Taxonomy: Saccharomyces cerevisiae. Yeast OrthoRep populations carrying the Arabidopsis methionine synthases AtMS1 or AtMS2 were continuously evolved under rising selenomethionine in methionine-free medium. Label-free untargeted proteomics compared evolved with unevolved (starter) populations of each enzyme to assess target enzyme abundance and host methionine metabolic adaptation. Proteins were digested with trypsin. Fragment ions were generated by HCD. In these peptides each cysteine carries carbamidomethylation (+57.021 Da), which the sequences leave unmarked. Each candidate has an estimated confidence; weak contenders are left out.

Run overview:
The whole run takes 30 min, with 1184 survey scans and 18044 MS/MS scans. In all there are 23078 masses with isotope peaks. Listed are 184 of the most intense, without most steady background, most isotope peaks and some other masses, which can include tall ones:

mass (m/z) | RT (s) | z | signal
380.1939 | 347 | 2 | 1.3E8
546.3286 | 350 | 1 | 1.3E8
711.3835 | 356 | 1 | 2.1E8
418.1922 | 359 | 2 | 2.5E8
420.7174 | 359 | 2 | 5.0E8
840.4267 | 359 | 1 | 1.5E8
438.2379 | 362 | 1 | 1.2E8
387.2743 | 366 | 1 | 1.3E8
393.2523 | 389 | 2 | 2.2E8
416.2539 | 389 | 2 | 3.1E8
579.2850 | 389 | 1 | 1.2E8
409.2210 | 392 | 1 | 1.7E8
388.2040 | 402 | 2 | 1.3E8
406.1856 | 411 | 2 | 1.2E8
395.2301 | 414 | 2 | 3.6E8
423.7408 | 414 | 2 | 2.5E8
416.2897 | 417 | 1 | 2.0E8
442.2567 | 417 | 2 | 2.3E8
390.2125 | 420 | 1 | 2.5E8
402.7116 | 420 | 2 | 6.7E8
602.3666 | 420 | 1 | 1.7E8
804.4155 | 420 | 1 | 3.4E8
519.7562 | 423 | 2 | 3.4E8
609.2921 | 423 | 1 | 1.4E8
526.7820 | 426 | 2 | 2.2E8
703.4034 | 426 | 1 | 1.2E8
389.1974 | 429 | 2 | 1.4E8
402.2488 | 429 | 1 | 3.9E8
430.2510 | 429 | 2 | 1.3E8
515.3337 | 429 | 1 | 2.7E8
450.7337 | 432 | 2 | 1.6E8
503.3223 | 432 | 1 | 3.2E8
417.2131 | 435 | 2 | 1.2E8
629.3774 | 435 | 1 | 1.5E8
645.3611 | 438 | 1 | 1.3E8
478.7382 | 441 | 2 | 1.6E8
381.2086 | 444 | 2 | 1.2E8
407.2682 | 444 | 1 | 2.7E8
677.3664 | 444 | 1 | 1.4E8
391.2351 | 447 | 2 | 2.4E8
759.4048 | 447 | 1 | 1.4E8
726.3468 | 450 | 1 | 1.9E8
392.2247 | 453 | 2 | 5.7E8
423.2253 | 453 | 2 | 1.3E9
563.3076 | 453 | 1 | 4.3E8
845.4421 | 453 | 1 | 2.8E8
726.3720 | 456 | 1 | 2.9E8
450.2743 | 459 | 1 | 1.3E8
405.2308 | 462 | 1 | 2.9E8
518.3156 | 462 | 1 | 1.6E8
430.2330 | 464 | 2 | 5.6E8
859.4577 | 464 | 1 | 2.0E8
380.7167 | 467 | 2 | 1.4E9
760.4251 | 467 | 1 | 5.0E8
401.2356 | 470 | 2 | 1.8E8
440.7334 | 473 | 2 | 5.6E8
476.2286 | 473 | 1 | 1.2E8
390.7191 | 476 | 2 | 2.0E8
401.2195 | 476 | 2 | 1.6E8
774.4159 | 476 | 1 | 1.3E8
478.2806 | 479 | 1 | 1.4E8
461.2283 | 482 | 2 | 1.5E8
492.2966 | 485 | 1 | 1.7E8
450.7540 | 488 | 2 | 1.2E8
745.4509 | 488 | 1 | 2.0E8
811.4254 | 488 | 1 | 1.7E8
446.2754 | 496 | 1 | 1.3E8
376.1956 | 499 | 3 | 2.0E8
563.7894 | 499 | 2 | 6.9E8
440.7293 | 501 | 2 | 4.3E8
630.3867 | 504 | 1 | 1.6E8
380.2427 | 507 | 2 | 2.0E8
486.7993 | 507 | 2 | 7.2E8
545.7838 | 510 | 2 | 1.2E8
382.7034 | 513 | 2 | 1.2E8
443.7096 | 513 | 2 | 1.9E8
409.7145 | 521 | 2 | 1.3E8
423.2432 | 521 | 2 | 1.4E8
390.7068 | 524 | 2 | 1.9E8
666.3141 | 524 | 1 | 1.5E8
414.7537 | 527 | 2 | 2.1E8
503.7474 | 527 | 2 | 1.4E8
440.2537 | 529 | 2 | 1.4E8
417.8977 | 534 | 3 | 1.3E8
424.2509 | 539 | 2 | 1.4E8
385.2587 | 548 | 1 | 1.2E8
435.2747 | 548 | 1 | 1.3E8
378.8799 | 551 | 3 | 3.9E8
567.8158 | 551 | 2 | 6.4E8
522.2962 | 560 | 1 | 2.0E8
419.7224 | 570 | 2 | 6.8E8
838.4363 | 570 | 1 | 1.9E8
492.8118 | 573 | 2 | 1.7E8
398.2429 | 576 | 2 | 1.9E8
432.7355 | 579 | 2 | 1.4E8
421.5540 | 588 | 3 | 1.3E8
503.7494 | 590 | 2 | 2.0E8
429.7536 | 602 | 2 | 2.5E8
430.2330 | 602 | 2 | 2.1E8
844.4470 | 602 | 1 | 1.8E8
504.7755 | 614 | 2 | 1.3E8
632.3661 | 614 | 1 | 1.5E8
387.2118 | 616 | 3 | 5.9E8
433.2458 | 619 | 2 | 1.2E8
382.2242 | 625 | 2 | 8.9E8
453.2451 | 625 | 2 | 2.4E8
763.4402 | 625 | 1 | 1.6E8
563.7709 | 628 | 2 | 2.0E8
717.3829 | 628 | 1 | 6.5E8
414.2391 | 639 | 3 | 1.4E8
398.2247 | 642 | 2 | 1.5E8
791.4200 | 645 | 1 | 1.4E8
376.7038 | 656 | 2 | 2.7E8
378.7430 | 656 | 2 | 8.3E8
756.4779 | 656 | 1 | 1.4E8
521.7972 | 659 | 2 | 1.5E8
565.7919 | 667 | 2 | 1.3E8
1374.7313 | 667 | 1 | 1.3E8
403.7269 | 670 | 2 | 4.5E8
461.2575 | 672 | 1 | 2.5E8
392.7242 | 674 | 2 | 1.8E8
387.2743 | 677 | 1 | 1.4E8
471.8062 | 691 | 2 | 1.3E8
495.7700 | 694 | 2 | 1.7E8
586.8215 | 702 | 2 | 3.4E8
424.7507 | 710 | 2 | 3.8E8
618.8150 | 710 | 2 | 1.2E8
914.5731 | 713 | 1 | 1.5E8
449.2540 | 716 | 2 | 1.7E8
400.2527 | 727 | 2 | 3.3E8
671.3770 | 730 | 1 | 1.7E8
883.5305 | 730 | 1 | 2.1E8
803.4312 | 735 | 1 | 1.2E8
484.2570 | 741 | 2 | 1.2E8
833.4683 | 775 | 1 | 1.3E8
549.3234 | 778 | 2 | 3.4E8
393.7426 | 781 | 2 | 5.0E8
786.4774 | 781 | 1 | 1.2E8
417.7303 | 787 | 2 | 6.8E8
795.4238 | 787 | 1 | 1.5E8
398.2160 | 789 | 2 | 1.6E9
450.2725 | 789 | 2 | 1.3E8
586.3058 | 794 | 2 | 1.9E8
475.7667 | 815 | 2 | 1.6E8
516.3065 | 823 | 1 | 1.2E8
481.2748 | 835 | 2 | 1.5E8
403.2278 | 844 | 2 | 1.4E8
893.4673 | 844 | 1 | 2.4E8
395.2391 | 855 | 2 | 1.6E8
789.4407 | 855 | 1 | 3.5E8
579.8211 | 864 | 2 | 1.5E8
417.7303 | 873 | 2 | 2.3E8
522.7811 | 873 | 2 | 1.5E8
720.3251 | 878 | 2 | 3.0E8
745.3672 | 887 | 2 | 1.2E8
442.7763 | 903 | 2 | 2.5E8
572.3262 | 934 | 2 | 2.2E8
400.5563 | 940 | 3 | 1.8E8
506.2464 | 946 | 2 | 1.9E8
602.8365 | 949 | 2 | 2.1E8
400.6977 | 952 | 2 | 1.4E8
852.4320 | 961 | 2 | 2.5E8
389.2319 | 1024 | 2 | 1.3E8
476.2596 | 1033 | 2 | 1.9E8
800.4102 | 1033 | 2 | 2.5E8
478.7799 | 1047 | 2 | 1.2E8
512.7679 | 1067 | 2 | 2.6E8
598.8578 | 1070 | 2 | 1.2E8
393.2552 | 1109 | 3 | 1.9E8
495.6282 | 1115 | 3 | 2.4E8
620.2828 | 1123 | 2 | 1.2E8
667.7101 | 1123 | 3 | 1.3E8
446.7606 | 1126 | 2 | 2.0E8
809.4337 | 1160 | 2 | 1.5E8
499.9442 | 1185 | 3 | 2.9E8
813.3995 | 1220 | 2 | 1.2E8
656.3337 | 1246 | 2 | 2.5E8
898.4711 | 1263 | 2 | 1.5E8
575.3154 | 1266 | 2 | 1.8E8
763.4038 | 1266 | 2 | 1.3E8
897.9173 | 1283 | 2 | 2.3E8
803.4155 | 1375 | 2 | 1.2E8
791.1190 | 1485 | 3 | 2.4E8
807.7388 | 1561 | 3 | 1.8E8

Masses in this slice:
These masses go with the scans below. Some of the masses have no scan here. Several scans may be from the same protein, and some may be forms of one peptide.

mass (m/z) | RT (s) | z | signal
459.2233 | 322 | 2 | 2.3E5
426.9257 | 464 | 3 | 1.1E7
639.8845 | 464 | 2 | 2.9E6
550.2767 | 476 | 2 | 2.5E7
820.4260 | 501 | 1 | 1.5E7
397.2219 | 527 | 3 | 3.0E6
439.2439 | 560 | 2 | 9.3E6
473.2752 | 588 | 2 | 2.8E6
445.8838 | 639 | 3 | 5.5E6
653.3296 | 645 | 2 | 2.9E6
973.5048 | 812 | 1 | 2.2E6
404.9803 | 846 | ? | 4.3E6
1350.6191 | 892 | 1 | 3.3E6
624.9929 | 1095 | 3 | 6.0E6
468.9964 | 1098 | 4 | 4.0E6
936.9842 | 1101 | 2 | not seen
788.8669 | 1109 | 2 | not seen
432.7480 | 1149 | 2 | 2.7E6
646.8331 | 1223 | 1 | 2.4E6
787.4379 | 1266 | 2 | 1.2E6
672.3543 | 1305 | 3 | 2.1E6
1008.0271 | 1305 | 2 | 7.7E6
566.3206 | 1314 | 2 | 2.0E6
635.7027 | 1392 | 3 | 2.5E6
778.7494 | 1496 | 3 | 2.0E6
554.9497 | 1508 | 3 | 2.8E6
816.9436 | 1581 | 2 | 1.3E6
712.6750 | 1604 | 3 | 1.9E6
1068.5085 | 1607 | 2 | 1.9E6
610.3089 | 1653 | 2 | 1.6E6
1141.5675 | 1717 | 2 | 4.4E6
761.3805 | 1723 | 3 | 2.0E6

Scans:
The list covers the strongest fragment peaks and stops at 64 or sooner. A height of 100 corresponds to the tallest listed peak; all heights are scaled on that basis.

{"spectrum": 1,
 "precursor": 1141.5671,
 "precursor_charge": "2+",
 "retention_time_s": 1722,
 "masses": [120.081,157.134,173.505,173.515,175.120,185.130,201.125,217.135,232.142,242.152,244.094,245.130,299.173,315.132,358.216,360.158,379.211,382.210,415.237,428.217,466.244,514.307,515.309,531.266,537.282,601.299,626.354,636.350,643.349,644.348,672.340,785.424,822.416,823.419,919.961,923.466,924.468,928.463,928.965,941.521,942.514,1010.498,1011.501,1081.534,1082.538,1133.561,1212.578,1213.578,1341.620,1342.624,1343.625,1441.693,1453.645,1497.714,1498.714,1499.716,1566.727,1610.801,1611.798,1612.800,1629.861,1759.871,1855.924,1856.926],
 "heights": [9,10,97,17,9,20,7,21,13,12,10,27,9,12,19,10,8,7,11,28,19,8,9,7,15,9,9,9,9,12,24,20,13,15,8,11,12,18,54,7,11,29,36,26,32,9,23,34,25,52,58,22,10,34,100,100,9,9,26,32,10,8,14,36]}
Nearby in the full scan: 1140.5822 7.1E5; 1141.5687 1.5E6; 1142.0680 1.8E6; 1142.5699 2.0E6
Annotated peaks:
y1 +R: 175.120
y2 +G: 232.142
y3 +F: 379.211
y4 +S: 466.244
y5 +A: 537.282
y6 +V: 636.350
y8 +GE: 822.416
y9 +T: 923.466
y10 +S: 1010.498
y11 +A: 1081.534
y12 +M: 1212.578
y13 +E: 1341.620
y15 +GV: 1497.714
y16 +L: 1610.801
b2 +LA: 185.130
b3 +G: 242.152
b5 +AD: 428.217
b7 +PF: 672.340
b8 +L: 785.424
b10 +GV: 941.521
a2: 157.134
a7: 644.348
int GAD: 244.094
int AGAD: 315.132
int PFL: 358.216
int DPF: 360.158
int PFLG: 415.237
int PFLGV: 514.307
int PFLGVE: 643.349
Imm-F: 120.081
y9 isotope: 924.468
y10 isotope: 1011.501
y11 isotope: 1082.538
y12 isotope: 1213.578
Shortlist:
  LAGADPFLGVEMASTGEVASFGR - 99%
Protein: Carbamoyl phosphate synthase arginine-specific large chain (CPA2, P03965)

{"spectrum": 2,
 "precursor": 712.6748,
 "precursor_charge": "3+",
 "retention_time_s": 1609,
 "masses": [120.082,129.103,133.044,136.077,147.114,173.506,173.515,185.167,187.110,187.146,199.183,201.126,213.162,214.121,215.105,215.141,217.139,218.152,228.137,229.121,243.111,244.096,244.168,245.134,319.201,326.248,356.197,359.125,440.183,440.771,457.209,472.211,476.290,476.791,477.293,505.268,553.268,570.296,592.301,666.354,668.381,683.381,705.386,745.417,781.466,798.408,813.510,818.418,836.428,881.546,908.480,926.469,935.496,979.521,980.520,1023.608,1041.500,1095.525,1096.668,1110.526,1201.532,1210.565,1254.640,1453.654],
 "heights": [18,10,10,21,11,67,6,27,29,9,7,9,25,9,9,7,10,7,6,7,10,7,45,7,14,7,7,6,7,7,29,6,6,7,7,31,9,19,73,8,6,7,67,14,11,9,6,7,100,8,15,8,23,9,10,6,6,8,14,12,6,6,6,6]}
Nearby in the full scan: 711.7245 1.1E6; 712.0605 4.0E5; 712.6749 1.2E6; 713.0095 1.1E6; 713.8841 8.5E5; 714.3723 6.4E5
Annotated peaks:
y1 +K: 147.114
y2 +A: 218.152
y3 +T: 319.201
y5 +GE: 505.268
y6 +S: 592.301
y7 +L: 705.386
y8 +M: 836.428
y9 +V: 935.496
y10 +C: 1095.525
y11 +D: 1210.565
y14 +DGA: 1453.654
b2 +DV: 215.105
b5 +GNA: 457.209
b6 +I: 570.296
b7 +L: 683.381
b8 +D: 798.408
b10 +GA: 926.469
b11 +D: 1041.500
b12 +C: 1201.532
y1-H2O: 129.103
y2-NH3: 201.126
y8-H2O: 818.418
b5-NH3: 440.183
b6-NH3: 553.268
b7-NH3: 666.354
a2: 187.110
int ML-CO: 217.139
int LD: 229.121
int GNA: 243.111
int DGA: 244.096
int ML: 245.134
int GNAI: 356.197
int DGAD: 359.125
Imm-C(cam): 133.044
Shortlist:
  DVGNAILDGADCVMLSGETAK - 99%
Protein: Pyruvate kinase 1 (CDC19, P00549)

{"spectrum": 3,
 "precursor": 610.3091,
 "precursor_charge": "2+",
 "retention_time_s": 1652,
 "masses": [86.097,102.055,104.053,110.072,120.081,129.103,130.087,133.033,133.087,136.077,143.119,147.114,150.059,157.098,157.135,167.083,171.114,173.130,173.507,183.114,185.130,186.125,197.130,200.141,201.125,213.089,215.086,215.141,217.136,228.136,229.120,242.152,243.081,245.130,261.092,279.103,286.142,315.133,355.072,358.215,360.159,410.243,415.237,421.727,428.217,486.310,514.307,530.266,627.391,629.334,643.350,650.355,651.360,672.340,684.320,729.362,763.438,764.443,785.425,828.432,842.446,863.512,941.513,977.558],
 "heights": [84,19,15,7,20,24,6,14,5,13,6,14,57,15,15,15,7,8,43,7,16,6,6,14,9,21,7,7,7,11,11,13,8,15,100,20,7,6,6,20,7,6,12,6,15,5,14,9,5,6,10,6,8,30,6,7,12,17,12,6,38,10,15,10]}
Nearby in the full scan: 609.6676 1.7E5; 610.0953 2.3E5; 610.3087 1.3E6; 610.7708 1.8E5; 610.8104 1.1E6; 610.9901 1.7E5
Compared with scan 1, the neutral mass is about 1062.52 Da lighter. Recurring here: that scan's b2, b3, b5, b7, b8 and b10. Shifted by that mass: that scan's y12 to 150.059 (y1 here), y13 to 279.103 (y2 here).
Annotated peaks:
y1 +M: 150.059
y2 +E: 279.103
b2 +LA: 185.130
b3 +G: 242.152
b5 +AD: 428.217
b7 +PF: 672.340
b8 +L: 785.425
b9 +G: 842.446
b10 +V: 941.513
y2-H2O: 261.092
y3-H2O: 360.159
y5-H2O: 530.266
a2: 157.135
int GV-CO: 129.103
int LG-CO: 143.119
int GV: 157.098
int LG: 171.114
int VE-CO: 201.125
int DP: 213.089
int PF-CO: 217.136
int VE: 229.120
int PF: 245.130
int GVE: 286.142
int AGAD: 315.133
int PFL: 358.215
int PFLG: 415.237
int PFLGV: 514.307
int PFLGVE: 643.350
Imm-L/I: 86.097
Imm-E: 102.055
Imm-M: 104.053
Imm-F: 120.081
Shortlist:
  LAGADPFLGVEM - 99%
Protein: Carbamoyl phosphate synthase arginine-specific large chain (CPA2, P03965)

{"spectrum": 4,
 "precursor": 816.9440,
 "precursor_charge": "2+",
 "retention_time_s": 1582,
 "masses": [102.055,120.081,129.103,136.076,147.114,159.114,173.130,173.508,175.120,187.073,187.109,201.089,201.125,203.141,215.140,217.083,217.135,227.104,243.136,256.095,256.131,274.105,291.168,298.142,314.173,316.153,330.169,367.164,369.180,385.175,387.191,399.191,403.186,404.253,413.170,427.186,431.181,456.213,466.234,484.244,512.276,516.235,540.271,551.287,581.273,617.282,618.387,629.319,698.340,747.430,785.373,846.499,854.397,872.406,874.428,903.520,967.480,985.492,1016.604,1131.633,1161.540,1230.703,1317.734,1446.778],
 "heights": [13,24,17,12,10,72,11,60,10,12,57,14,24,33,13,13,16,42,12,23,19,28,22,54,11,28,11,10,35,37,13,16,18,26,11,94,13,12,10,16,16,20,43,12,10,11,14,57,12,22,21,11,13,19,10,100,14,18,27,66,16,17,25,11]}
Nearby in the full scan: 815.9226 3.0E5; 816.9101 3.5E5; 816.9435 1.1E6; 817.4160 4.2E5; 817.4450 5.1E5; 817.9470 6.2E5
Annotated peaks:
y1 +K: 147.114
y3 +SG: 291.168
y4 +L: 404.253
y6 +TI: 618.387
y7 +E: 747.430
y8 +V: 846.499
y9 +G: 903.520
y10 +I: 1016.604
y11 +D: 1131.633
y12 +V: 1230.703
y13 +S: 1317.734
y14 +E: 1446.778
b2 +SV: 187.109
b3 +E: 316.153
b4 +S: 403.186
b6 +VD: 617.282
y1-H2O: 129.103
b3-H2O: 298.142
b4-H2O: 385.175
b5-H2O: 484.244
a2: 159.114
int LS-CO: 173.130
int LS: 201.125
int TI: 215.140
int ES: 217.083
int VET: 330.169
int GVET: 387.191
int ESVD: 431.181
Imm-E: 102.055
Shortlist:
  SVESVDIGVETILSGK - 99%
Protein: Fatty acid synthase subunit alpha (FAS2, P19097)

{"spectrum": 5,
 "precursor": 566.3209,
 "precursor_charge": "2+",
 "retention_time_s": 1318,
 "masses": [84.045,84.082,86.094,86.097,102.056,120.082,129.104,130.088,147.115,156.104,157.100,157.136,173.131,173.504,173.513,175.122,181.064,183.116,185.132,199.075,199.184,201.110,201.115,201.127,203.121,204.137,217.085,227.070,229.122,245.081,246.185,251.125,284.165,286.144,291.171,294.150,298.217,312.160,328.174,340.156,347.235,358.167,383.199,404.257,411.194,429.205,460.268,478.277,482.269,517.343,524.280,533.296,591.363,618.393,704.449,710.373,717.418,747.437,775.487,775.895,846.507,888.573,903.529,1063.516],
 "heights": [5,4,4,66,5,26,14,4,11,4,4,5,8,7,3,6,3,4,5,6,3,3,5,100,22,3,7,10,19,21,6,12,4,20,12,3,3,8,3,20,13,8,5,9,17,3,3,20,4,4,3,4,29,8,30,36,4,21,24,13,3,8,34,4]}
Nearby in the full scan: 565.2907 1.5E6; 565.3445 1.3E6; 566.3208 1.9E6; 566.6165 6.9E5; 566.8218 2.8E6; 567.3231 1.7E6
Relative to scan 4, this peptide measures about 501.25 Da lighter. Recurring here: that scan's y1, y3, y4, y6, y7, y8 and y9.
Annotated peaks:
y1 +K: 147.115
y2 +G: 204.137
y3 +S: 291.171
y4 +L: 404.257
y5 +I: 517.343
y6 +T: 618.393
y7 +E: 747.437
y8 +V: 846.507
y9 +G: 903.529
b2 +DI: 229.122
b3 +G: 286.144
y1-H2O: 129.104
y1-NH3: 130.088
a2: 201.127
int GV: 157.100
Imm-E-H2O: 84.045
Imm-K-NH3: 84.082
Imm-L/I: 86.097
Imm-E: 102.056
Shortlist:
  DIGVETILSGK - 99%
Protein: Fatty acid synthase subunit alpha (FAS2, P19097)

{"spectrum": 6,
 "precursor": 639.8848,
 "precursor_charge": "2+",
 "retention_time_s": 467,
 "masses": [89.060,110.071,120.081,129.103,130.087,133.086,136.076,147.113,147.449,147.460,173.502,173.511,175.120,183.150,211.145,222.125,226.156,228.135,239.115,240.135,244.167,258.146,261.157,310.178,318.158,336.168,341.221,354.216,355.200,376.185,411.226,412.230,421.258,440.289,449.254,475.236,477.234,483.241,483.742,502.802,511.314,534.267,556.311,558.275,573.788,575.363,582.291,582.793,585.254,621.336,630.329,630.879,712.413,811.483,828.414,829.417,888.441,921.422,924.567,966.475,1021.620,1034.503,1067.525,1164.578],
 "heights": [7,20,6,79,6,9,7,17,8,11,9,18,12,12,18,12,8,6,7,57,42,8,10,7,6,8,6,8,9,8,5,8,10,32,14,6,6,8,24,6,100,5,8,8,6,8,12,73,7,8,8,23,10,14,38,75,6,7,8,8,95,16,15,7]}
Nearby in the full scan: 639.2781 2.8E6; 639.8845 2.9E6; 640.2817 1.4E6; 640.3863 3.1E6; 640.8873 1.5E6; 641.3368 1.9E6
Annotated peaks:
y1 +K: 147.113
y5: 556.311
y6 +R: 712.413
y7 +V: 811.483
y8 +L: 924.567
y9 +P: 1021.620
y9(2+): 511.314
y10(2+) +K: 575.363
b2 +EK: 258.146
b3 +P: 355.200
y1-H2O: 129.103
y1-NH3: 130.087
y9-NH3(2+): 502.802
b2-H2O: 240.135
p-H2O(2+): 630.879
Shortlist:
  EKPLVRPPNTK - 99%
Protein: Long-chain-fatty-acid--CoA ligase 1 (FAA1, P30624)

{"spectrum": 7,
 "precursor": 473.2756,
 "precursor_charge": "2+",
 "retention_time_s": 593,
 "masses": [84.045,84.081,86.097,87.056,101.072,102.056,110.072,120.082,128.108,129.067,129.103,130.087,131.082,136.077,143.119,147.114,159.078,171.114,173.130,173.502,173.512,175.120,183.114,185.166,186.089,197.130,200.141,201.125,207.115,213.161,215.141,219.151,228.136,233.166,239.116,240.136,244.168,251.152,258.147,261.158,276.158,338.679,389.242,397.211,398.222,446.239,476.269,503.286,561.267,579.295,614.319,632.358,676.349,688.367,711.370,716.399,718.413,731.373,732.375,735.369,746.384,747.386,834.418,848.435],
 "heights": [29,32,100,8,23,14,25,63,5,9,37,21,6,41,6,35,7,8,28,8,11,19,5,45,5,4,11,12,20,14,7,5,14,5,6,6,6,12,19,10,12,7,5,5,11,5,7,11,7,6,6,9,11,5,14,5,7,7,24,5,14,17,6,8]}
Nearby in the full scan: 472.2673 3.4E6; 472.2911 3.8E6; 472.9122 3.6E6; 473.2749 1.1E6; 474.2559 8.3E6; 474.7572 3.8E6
Annotated peaks:
y1 +K: 147.114
y2 +E: 276.158
y3 +L: 389.242
y4 +N: 503.286
y6 +NV: 716.399
y1-H2O: 129.103
y1-NH3: 130.087
y2-H2O: 258.147
Imm-E-H2O: 84.045
Imm-K-NH3: 84.081
Imm-L/I: 86.097
Imm-N: 87.056
Imm-E: 102.056
Shortlist:
  KTNVNLEK - 90%
Protein: Altered inheritance of mitochondria protein 3 (AIM3, P38266)

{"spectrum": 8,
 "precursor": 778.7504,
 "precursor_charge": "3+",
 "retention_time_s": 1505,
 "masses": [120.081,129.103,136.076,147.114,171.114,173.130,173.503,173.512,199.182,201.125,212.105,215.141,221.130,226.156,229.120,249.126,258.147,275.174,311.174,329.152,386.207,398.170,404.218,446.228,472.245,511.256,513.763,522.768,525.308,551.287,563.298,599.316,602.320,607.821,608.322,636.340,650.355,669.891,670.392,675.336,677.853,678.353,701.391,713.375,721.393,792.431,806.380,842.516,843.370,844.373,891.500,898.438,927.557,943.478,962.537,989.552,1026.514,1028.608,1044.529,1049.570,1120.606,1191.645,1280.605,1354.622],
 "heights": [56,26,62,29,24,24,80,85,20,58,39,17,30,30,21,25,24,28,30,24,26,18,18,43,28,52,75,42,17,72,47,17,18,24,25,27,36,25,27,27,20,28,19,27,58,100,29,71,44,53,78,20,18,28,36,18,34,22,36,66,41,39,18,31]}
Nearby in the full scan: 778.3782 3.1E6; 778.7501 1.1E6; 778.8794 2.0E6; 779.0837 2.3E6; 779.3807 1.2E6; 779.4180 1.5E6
Annotated peaks:
y1 +K: 147.114
y2 +Q: 275.174
y3 +E: 404.218
y4 +F: 551.287
y5 +V: 650.355
y6 +A: 721.393
y7 +A: 792.431
y8 +V: 891.500
y9 +A: 962.537
y10 +S: 1049.570
y11 +A: 1120.606
y12 +A: 1191.645
b5: 525.308
b9: 943.478
b9(2+): 472.245
b10 +T: 1044.529
b10(2+): 522.768
b12(2+) +VA: 607.821
y1-H2O: 129.103
y2-NH3: 258.147
y3-H2O: 386.207
b10-H2O: 1026.514
b10-H2O(2+): 513.763
b11-H2O(2+): 563.298
b14-H2O(2+): 677.853
a2: 171.114
int TV-CO: 173.130
int TV: 201.125
int PK: 226.156
Imm-F: 120.081
b12(2+) isotope: 608.322
b14-H2O(2+) isotope: 678.353
Shortlist:
  TPKPTSTTETVAASAVAAVFEQK - 99%
Protein: Pyruvate kinase 1 (CDC19, P00549)

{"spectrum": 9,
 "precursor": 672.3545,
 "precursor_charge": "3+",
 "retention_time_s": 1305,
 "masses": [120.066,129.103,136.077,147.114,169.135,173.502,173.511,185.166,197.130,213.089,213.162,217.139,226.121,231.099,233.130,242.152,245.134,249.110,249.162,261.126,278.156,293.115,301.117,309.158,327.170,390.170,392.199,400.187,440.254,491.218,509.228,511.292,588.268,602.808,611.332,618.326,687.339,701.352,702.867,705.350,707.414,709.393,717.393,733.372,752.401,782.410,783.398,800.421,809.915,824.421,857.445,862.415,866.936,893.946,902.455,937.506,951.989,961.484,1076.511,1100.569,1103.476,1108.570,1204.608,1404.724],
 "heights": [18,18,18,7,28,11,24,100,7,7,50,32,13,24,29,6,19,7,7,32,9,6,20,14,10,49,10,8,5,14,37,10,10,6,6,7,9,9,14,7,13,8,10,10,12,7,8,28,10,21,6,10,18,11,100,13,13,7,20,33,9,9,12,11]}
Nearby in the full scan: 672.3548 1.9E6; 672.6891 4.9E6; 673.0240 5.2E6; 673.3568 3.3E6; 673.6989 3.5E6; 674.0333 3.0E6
Annotated peaks:
y1 +T: 120.066
y2 +E: 249.110
y4 +PY: 509.228
y6 +PV: 705.350
b2 +IV: 213.162
b7: 701.352
b8 +V: 800.421
y2-H2O: 231.099
y4-H2O: 491.218
y6-H2O: 687.339
y10-H2O: 1100.569
b8-H2O: 782.410
b8-NH3: 783.398
b11-H2O: 1108.570
a2: 185.166
int EGN: 301.117
int PQT-H2O: 309.158
int PQT: 327.170
int PYE: 390.170
int EGNV: 400.187
int PQTL: 440.254
int PQTLA: 511.292
Imm-Y: 136.077
Shortlist:
  IVSTEGNVPQTLAPVPYET - 90%
Protein: Large ribosomal subunit protein eL21A (RPL21A, Q02753) (or a close relative)

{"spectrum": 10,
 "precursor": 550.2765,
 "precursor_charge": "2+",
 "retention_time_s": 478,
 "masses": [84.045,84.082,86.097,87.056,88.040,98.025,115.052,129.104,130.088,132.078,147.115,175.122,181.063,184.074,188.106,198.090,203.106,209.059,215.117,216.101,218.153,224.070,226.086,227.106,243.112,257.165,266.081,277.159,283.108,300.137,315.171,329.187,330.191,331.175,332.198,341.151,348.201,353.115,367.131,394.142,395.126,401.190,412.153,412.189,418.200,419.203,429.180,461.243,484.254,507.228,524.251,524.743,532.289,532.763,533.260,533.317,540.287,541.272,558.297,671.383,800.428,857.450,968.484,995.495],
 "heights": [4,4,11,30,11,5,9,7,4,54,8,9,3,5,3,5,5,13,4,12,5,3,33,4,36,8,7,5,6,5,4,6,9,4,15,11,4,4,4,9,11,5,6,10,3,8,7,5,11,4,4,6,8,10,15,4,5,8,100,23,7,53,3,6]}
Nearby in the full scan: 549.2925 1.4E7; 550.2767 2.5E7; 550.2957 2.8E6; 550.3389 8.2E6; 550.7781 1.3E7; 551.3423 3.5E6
Annotated peaks:
y1 +K: 147.115
y2 +A: 218.153
y3 +N: 332.198
y4 +E: 461.243
y5 +P: 558.297
y6 +L: 671.383
y7 +E: 800.428
y8 +G: 857.450
b2 +NQ: 243.112
b3 +G: 300.137
b4 +E: 429.180
y1-H2O: 129.104
y1-NH3: 130.088
y3-NH3: 315.171
y5-H2O: 540.287
y9-NH3: 968.484
y9-H2O(2+): 484.254
b2-NH3: 226.086
b3-NH3: 283.108
b4-NH3: 412.153
b5-H2O: 524.251
a1: 87.056
a2: 215.117
p-H2O(2+): 541.272
int PE: 227.106
int PEN: 341.151
int PENA: 412.189
Imm-E-H2O: 84.045
Imm-K-NH3: 84.082
Imm-L/I: 86.097
Shortlist:
  NQGELPENAK - 99%
Protein: Eukaryotic translation initiation factor 1A (TIF11, P38912)

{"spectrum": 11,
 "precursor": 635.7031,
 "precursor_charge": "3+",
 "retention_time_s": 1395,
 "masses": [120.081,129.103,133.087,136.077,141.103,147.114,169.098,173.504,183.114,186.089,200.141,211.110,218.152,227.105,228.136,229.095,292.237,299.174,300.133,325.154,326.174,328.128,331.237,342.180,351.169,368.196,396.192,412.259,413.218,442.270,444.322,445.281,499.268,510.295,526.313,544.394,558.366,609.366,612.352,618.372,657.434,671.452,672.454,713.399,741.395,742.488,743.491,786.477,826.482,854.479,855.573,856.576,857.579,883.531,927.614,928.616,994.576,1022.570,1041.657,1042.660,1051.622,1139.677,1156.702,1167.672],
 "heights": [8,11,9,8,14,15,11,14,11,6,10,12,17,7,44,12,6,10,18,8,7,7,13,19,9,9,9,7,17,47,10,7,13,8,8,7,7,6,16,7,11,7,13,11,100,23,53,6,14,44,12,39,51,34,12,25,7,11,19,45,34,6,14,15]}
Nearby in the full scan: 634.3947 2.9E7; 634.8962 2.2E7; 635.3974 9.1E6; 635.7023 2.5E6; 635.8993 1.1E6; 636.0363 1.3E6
Annotated peaks:
y1 +K: 147.114
y4 +AVQ: 445.281
y5 +L: 558.366
y6 +V: 657.434
y7 +E: 786.477
y8 +P: 883.531
y8(2+): 442.270
y10 +PA: 1051.622
y10(2+): 526.313
b5: 499.268
b6 +I: 612.352
b7 +E: 741.395
b8 +I: 854.479
b10 +PA: 1022.570
y1-H2O: 129.103
a7: 713.399
a8: 826.482
a10: 994.576
int AVQ: 299.174
int PEV: 326.174
int LAVQ: 412.259
int PEVLA: 510.295
int PEVLAV: 609.366
Shortlist:
  RGDLGIEIPAPEVLAVQK - 99%
Protein: Pyruvate kinase 1 (CDC19, P00549)

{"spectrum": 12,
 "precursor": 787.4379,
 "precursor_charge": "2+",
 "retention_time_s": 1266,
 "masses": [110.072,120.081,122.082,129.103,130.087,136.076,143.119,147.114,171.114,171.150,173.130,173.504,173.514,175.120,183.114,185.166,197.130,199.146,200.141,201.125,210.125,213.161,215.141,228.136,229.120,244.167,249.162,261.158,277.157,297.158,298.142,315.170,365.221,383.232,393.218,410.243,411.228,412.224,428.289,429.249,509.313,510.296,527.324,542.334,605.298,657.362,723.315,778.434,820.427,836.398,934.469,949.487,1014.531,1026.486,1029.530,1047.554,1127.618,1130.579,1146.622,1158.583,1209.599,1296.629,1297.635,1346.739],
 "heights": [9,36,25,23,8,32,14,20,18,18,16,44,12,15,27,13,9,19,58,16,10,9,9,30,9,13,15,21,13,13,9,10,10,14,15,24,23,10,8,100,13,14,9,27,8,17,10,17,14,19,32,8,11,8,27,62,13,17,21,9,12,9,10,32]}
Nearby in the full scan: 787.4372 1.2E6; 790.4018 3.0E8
Annotated peaks:
y1 +K: 147.114
y2 +N: 261.158
y4 +PA: 429.249
y5 +L: 542.334
y6 +D: 657.362
y7 +Y: 820.427
y8 +N: 934.469
y9 +I: 1047.554
y10 +V: 1146.622
y12 +SL: 1346.739
b2 +QV: 228.136
b3 +S: 315.170
b5 +LV: 527.324
y1-H2O: 129.103
y1-NH3: 130.087
y4-NH3: 412.224
b2-H2O: 210.125
b3-H2O: 297.158
b3-NH3: 298.142
b4-H2O: 410.243
b4-NH3: 411.228
b5-H2O: 509.313
b5-NH3: 510.296
b9-H2O: 1014.531
b10-H2O: 1127.618
a2: 200.141
p-H2O(2+): 778.434
int SL-CO: 173.130
int SL-H2O: 183.114
int LV-CO: 185.166
int SL: 201.125
int LV: 213.161
int DL: 229.120
Imm-Y: 136.076
Shortlist:
  QVSLVINYDLPANK - 99%
Protein: ATP-dependent RNA helicase eIF4A (TIF1, P10081)

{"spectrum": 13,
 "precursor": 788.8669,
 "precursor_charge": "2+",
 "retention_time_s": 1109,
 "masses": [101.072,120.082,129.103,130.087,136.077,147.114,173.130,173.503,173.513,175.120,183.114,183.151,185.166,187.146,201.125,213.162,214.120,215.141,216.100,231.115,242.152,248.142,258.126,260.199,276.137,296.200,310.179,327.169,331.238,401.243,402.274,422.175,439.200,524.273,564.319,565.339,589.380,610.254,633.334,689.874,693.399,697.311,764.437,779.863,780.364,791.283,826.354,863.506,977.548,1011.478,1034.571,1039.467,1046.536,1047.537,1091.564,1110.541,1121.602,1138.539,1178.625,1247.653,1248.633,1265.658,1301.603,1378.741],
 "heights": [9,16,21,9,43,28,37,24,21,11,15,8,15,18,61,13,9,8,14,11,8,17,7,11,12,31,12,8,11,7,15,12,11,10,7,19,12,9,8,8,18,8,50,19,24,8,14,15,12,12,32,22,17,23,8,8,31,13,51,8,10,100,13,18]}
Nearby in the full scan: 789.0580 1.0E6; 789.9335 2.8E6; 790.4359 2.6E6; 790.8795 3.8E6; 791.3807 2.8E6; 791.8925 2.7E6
Annotated peaks:
y1 +K: 147.114
y2 +Y: 310.179
y5 +EEE: 697.311
y6 +E: 826.354
y8 +NV: 1039.467
y9 +V: 1138.539
y10 +Y: 1301.603
b2 +QF: 276.137
b3 +Y: 439.200
y1-H2O: 129.103
y1-NH3: 130.087
b2-H2O: 258.126
b3-NH3: 422.175
a1: 101.072
a2: 248.142
p-H2O(2+): 779.863
Imm-F: 120.082
Imm-Y: 136.077
p-H2O(2+) isotope: 780.364
Shortlist:
  QFYVNVEEEEYK - 99%
Protein: ATP-dependent RNA helicase eIF4A (TIF1, P10081)

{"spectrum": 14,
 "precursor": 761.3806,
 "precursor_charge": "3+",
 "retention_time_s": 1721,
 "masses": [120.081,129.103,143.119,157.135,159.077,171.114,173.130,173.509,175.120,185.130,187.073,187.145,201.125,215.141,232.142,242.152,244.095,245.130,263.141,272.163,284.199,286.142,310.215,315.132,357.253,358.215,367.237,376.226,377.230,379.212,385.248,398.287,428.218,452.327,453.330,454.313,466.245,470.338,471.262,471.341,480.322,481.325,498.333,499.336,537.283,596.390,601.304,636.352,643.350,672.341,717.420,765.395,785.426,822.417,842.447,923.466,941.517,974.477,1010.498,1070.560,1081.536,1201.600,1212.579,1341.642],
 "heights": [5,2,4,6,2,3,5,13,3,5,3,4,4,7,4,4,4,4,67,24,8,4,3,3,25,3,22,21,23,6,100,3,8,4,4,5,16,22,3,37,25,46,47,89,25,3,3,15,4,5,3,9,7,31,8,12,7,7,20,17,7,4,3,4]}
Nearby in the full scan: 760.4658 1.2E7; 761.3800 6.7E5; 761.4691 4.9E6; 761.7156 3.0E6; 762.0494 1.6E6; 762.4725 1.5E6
The same neutral mass as scan 1, in a different charge state and at about the same time. Shared peaks include that scan's y4, y5, y6, y8, y9, y10, y11 and y12.
Annotated peaks:
y1 +R: 175.120
y2 +G: 232.142
y3 +F: 379.212
y4 +S: 466.245
y5 +A: 537.283
y6 +V: 636.352
y7 +E: 765.395
y8 +G: 822.417
y9 +T: 923.466
y10 +S: 1010.498
y11 +A: 1081.536
y12 +M: 1212.579
b2 +LA: 185.130
b3 +G: 242.152
b5 +AD: 428.218
b7 +PF: 672.341
b8 +L: 785.426
b9 +G: 842.447
b10 +V: 941.517
b11 +E: 1070.560
b12 +M: 1201.600
a2: 157.135
int GAD: 244.095
int GVE: 286.142
int AGAD: 315.132
int PFL: 358.215
int PFLGVE: 643.350
Imm-F: 120.081
Shortlist:
  LAGADPFLGVEMASTGEVASFGR - 99%
Protein: Carbamoyl phosphate synthase arginine-specific large chain (CPA2, P03965)

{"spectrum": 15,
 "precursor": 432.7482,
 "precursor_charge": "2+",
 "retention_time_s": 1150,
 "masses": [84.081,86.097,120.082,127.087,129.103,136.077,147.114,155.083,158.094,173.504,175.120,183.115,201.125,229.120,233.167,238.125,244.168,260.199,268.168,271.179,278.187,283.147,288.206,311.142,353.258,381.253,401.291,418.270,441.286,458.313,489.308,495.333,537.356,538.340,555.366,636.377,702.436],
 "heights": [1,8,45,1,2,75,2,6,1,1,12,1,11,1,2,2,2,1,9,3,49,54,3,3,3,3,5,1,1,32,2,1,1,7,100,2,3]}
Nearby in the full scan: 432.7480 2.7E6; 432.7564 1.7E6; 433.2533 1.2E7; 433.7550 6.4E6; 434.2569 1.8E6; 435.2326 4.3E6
Annotated peaks:
y1 +K: 147.114
y2 +L: 260.199
y4 +SA: 418.270
y5 +A: 489.308
y6 +F: 636.377
b2 +DL: 229.120
y1-H2O: 129.103
a2: 201.125
Imm-K-NH3: 84.081
Imm-L/I: 86.097
Imm-F: 120.082
Shortlist:
  DLFASALK - 98%
Protein: Carbamoyl phosphate synthase arginine-specific large chain (CPA2, P03965)

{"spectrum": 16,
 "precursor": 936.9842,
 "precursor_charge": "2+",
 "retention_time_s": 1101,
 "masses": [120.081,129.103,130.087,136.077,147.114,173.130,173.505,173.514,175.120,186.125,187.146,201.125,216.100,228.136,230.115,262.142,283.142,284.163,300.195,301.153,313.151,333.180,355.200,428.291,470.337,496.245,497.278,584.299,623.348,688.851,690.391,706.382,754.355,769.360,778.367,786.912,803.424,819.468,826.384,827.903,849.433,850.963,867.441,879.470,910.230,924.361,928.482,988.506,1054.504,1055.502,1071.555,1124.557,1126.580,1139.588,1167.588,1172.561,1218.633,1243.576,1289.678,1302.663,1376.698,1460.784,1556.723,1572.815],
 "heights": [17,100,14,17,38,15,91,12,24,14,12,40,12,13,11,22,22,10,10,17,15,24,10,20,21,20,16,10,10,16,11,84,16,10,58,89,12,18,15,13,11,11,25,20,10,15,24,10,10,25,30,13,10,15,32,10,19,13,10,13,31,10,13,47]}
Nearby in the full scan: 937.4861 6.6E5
Annotated peaks:
y1 +K: 147.114
y2 +D: 262.142
y3 +A: 333.180
y4 +Y: 496.245
y6 +PL: 706.382
y7 +I: 819.468
y9 +HD: 1071.555
y10 +F: 1218.633
y12 +SA: 1376.698
y12(2+): 688.851
y14 +PV: 1572.815
y14(2+): 786.912
y15(2+) +K: 850.963
y16(2+) +G: 879.470
b3 +DGK: 301.153
b5 +PV: 497.278
b10: 1054.504
b11 +I: 1167.588
y1-H2O: 129.103
y1-NH3: 130.087
b3-H2O: 283.142
a11: 1139.588
int GK: 186.125
int PVS: 284.163
int PVSA: 355.200
Imm-F: 120.081
Imm-Y: 136.077
Shortlist:
  DGKPVSAFHDIPLYADK - 99%
Protein: Inorganic pyrophosphatase (IPP1, P00817)

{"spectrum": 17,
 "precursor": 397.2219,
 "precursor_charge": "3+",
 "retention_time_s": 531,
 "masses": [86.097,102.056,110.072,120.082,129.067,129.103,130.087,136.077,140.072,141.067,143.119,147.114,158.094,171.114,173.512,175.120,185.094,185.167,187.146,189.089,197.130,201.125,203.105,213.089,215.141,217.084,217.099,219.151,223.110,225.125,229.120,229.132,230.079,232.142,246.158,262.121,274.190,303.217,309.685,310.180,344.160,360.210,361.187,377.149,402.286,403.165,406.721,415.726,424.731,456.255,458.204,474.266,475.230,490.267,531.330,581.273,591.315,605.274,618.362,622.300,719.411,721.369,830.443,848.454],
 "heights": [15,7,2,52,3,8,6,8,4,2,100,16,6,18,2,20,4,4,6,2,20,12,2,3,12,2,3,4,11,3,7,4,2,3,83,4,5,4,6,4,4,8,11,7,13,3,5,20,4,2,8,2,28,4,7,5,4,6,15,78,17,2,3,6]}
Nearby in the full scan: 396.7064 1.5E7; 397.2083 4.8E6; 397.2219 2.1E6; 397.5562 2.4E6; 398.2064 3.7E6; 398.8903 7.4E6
Annotated peaks:
y1 +K: 147.114
y2 +R: 303.217
y3 +V: 402.286
y4 +E: 531.330
y5 +S: 618.362
y5(2+): 309.685
y6 +T: 719.411
y6(2+): 360.210
y7 +E: 848.454
y7(2+): 424.731
y8(2+) +V: 474.266
y1-H2O: 129.103
y1-NH3: 130.087
y7-H2O: 830.443
y7-H2O(2+): 415.726
b2-H2O: 225.125
a1: 102.056
a2: 215.141
Imm-L/I: 86.097
Shortlist:
  ELVETSEVRK - 99%
Protein: Fatty acid synthase subunit alpha (FAS2, P19097)

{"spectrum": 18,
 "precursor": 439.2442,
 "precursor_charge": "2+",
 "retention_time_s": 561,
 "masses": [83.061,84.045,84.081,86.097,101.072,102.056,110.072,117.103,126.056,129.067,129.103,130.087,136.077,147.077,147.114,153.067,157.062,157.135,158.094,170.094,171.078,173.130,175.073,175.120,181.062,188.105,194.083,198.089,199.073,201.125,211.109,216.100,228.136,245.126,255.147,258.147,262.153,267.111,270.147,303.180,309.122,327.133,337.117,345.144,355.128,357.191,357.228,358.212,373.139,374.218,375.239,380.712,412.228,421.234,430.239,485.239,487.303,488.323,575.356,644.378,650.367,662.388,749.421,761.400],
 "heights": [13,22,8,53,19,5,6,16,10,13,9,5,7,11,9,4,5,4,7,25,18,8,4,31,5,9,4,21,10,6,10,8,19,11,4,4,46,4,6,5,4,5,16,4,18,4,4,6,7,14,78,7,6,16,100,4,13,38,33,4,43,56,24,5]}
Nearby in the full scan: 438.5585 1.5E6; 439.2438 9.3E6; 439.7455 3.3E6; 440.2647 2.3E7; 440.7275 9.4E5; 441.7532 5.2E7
Annotated peaks:
y1 +R: 175.120
y2 +S: 262.153
y3 +L: 375.239
y4 +L: 488.323
y5 +S: 575.356
y6 +S: 662.388
y7 +S: 749.421
b2 +QS: 216.100
y1-NH3: 158.094
y2-NH3: 245.126
y3-H2O: 357.228
y3-NH3: 358.212
y6-H2O: 644.378
b2-H2O: 198.089
b2-NH3: 199.073
b4-NH3: 373.139
b5-H2O: 485.239
a1: 101.072
a2: 188.105
p-H2O(2+): 430.239
int SS-CO: 147.077
int SS-H2O: 157.062
int SL-CO: 173.130
int SS: 175.073
int SL: 201.125
Imm-Q-NH3: 84.045
Imm-L/I: 86.097
Shortlist:
  QSSSLLSR - 99%
Protein: Fatty acid synthase subunit alpha (FAS2, P19097)

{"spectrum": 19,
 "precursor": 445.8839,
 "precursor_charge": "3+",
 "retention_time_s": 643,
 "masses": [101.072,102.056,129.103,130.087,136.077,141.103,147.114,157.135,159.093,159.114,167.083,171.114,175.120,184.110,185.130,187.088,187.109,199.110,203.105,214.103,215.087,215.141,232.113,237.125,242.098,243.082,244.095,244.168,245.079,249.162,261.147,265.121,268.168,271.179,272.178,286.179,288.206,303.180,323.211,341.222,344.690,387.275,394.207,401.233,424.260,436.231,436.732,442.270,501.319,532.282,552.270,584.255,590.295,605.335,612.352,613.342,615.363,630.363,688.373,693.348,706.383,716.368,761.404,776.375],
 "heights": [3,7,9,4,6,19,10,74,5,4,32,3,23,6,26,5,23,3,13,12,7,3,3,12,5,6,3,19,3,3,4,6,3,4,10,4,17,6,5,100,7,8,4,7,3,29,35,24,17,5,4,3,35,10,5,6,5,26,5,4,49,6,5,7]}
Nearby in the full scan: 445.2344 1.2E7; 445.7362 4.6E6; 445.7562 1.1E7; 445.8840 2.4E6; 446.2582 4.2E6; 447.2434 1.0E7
Annotated peaks:
y1 +K: 147.114
y6: 693.348
y1-H2O: 129.103
y1-NH3: 130.087
y3-H2O(2+): 159.093
y10-H2O(2+): 552.270
a2: 187.109
Imm-E: 102.056
Shortlist:
  DVEDALDKDSTK - 30%
Protein: Fatty acid synthase subunit alpha (FAS2, P19097), if the peptide is right

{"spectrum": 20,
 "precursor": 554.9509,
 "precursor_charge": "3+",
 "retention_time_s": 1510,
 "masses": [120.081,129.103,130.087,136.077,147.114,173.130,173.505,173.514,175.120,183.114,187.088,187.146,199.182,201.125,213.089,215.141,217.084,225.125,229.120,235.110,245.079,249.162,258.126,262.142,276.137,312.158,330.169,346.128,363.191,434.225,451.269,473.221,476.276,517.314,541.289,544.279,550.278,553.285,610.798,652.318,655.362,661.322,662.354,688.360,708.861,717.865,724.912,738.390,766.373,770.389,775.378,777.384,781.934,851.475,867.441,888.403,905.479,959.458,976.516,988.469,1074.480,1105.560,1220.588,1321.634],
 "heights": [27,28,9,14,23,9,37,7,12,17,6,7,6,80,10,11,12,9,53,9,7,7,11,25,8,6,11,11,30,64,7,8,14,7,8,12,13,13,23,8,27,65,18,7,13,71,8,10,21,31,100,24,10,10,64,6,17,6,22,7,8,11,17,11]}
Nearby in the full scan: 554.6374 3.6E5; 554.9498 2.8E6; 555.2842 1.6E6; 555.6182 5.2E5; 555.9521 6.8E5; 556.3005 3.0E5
Annotated peaks:
y1 +K: 147.114
y2 +D: 262.142
y3 +T: 363.191
y4 +L: 476.276
y5 +W: 662.354
y6 +D: 777.384
y7 +K: 905.479
y8 +A: 976.516
y9 +E: 1105.560
y9(2+): 553.285
y10 +D: 1220.588
y10(2+): 610.798
y11 +T: 1321.634
y11(2+): 661.322
y12(2+) +L: 717.865
y13(2+) +D: 775.378
b2 +ID: 229.120
y1-H2O: 129.103
y1-NH3: 130.087
y9-H2O(2+): 544.279
y11-H2O(2+): 652.318
y12-H2O(2+): 708.861
y13-H2O(2+): 766.373
a2: 201.125
int LT-CO: 187.146
int LT: 215.141
int TD: 217.084
int DE: 245.079
int DLT-H2O: 312.158
int DLT: 330.169
int TDE: 346.128
Shortlist:
  IDLTDEAKDWLTDK - 99%
Protein: Heat shock protein 78, mitochondrial (HSP78, P33416)

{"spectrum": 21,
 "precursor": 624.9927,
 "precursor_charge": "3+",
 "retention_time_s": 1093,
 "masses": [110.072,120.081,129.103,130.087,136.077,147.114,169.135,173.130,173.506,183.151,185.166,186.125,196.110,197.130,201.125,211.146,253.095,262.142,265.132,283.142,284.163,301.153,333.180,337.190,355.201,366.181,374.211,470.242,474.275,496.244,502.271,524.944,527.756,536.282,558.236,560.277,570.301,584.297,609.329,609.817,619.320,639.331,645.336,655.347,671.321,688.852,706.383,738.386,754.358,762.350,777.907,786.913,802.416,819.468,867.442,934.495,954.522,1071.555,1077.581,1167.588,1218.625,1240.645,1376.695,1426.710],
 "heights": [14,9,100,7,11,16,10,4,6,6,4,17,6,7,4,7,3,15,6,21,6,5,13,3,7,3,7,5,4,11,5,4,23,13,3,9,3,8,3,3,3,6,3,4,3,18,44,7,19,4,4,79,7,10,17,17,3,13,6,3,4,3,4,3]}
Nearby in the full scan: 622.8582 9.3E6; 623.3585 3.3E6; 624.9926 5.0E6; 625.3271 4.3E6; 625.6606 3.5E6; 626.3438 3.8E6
Same neutral mass as scan 16, in a different charge state and at about the same time. The peaks in common include that scan's y4, y6, y7, y9, y10, y12, y12(2+) and y14(2+).
Annotated peaks:
y1 +K: 147.114
y2 +D: 262.142
y3 +A: 333.180
y4 +Y: 496.244
y5 +L: 609.329
y6 +P: 706.383
y7 +I: 819.468
y8 +D: 934.495
y9 +H: 1071.555
y9(2+): 536.282
y10 +F: 1218.625
y10(2+): 609.817
y11(2+) +A: 645.336
y12 +S: 1376.695
y12(2+): 688.852
y13(2+) +V: 738.386
y14(2+) +P: 786.913
y14(3+): 524.944
b3 +DGK: 301.153
b7: 655.347
b8 +F: 802.416
b9(2+) +H: 470.242
b10(2+) +D: 527.756
b11 +I: 1167.588
y1-H2O: 129.103
y1-NH3: 130.087
y14-H2O(2+): 777.907
b3-H2O: 283.142
p-NH3(3+): 619.320
int PV-CO: 169.135
int IP-CO: 183.151
int GK: 186.125
int PV: 197.130
int IP: 211.146
int HD: 253.095
int PVS: 284.163
int PVSA: 355.201
int HDI: 366.181
int PLY: 374.211
int PVSAF: 502.271
int PLYAD: 560.277
int PVSAFH: 639.331
Imm-H: 110.072
Imm-F: 120.081
Imm-Y: 136.077
Shortlist:
  DGKPVSAFHDIPLYADK - 99%
Protein: Inorganic pyrophosphatase (IPP1, P00817)

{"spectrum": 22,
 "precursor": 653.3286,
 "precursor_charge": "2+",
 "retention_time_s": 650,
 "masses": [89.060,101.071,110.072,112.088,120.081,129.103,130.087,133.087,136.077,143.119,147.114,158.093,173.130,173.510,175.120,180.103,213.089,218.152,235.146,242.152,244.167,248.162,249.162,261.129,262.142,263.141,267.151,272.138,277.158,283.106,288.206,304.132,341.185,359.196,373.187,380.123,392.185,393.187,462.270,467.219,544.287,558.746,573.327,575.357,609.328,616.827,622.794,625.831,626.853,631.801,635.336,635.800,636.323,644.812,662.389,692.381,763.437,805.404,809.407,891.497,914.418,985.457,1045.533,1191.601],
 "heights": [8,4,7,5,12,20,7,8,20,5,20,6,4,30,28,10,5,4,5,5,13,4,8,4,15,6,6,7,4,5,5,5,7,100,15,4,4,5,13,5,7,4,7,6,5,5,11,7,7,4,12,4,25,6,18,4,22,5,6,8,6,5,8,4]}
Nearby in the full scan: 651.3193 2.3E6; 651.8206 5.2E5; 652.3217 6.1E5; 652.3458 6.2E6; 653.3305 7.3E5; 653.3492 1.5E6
Annotated peaks:
y1 +R: 175.120
y2 +I: 288.206
y4 +SS: 462.270
y5 +L: 575.357
y6 +S: 662.389
y7 +T: 763.437
y8 +Q: 891.497
y1-NH3: 158.093
b3-H2O: 283.106
p-NH3(2+): 644.812
Imm-Q: 101.071
Imm-R-NH3: 112.088
Shortlist:
  EGNNQTSLSSIR - 99%
Protein: General negative regulator of transcription subunit 5 (NOT5, Q12514)

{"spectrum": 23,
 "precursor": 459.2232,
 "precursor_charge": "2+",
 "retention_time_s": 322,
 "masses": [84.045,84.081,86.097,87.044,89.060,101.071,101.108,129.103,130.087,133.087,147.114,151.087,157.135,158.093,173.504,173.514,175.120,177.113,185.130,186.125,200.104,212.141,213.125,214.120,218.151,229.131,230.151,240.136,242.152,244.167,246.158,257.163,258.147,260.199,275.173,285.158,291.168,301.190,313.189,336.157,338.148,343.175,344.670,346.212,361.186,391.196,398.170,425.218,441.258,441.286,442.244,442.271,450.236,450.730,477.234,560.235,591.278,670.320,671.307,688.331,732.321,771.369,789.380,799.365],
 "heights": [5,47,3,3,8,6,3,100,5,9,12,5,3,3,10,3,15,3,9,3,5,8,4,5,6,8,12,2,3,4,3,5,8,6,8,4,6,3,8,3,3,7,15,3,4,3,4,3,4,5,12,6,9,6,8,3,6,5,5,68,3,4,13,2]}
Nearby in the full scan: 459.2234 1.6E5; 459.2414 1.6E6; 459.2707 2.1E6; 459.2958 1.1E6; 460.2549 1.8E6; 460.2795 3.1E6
Annotated peaks:
y1 +K: 147.114
y2 +P: 244.167
y3 +G: 301.190
y7: 732.321
b2 +GK: 186.125
y1-H2O: 129.103
y1-NH3: 130.087
b4-NH3: 398.170
Imm-K-NH3: 84.081
Imm-K: 101.108
Shortlist:
  GKNDSDGPK - 90%
Protein: Eukaryotic translation initiation factor 1A (TIF11, P38912)
Probably co-isolated: KTPNGEGSK [z=2] - b2 230.151, y3 291.168, y5 477.234, y6 591.278, y7 688.331, b8 771.369, y8 789.380

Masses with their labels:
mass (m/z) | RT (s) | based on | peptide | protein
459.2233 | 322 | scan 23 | GKNDSDGPK | TIF11
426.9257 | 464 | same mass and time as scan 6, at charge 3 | EKPLVRPPNTK | FAA1
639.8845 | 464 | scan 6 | EKPLVRPPNTK | FAA1
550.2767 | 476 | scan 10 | NQGELPENAK | TIF11
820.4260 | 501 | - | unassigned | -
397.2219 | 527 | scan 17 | ELVETSEVRK | FAS2
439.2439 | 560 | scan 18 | QSSSLLSR | FAS2
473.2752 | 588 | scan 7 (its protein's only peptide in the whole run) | KTNVNLEK | AIM3 (rests on one peptide)
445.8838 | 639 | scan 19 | DVEDALDKDSTK (only a guess) | FAS2, if the peptide is right
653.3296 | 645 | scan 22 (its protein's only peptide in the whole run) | EGNNQTSLSSIR | NOT5 (rests on one peptide)
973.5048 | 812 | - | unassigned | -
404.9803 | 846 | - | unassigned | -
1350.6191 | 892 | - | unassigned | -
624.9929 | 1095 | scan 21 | DGKPVSAFHDIPLYADK | IPP1
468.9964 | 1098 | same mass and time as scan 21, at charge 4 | DGKPVSAFHDIPLYADK | IPP1
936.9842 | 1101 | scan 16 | DGKPVSAFHDIPLYADK | IPP1
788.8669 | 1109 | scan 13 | QFYVNVEEEEYK | TIF1
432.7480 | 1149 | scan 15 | DLFASALK | CPA2
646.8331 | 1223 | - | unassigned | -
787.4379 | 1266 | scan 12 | QVSLVINYDLPANK | TIF1
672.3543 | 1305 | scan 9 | IVSTEGNVPQTLAPVPYET | RPL21A (or a close relative)
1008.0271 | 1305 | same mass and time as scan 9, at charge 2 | IVSTEGNVPQTLAPVPYET | RPL21A (or a close relative)
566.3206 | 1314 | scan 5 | DIGVETILSGK | FAS2
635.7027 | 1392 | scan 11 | RGDLGIEIPAPEVLAVQK | CDC19
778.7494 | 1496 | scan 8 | TPKPTSTTETVAASAVAAVFEQK | CDC19
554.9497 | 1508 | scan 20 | IDLTDEAKDWLTDK | HSP78
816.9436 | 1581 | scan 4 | SVESVDIGVETILSGK | FAS2
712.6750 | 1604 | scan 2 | DVGNAILDGADCVMLSGETAK | CDC19
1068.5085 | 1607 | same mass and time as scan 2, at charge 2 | DVGNAILDGADCVMLSGETAK | CDC19
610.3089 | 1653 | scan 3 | LAGADPFLGVEM | CPA2
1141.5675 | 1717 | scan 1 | LAGADPFLGVEMASTGEVASFGR | CPA2
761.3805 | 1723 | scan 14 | LAGADPFLGVEMASTGEVASFGR | CPA2

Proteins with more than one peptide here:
- Scans 1, 3, 14 and 15: 3 peptides of Carbamoyl phosphate synthase arginine-specific large chain (CPA2, P03965). These scans cover residues 151-158 and 922-944 of its 1118 residues.
- Scans 2, 8 and 11: 3 peptides of Pyruvate kinase 1 (CDC19, P00549). These scans cover residues 264-281, 317-337 and 372-394 of its 500 residues.
- Scans 4, 5, 17 and 18: 4 peptides of Fatty acid synthase subunit alpha (FAS2, P19097). These scans cover residues 224-231, 946-955 and 1308-1323 of its 1887 residues. Scan 19 may belong here too.
- Scans 10 and 23: 2 peptides of Eukaryotic translation initiation factor 1A (TIF11, P38912). These scans cover residues 15-23 and 105-114 of its 153 residues.
- Scans 12 and 13: 2 peptides of ATP-dependent RNA helicase eIF4A (TIF1, P10081). These scans cover residues 236-247 and 328-341 of its 395 residues.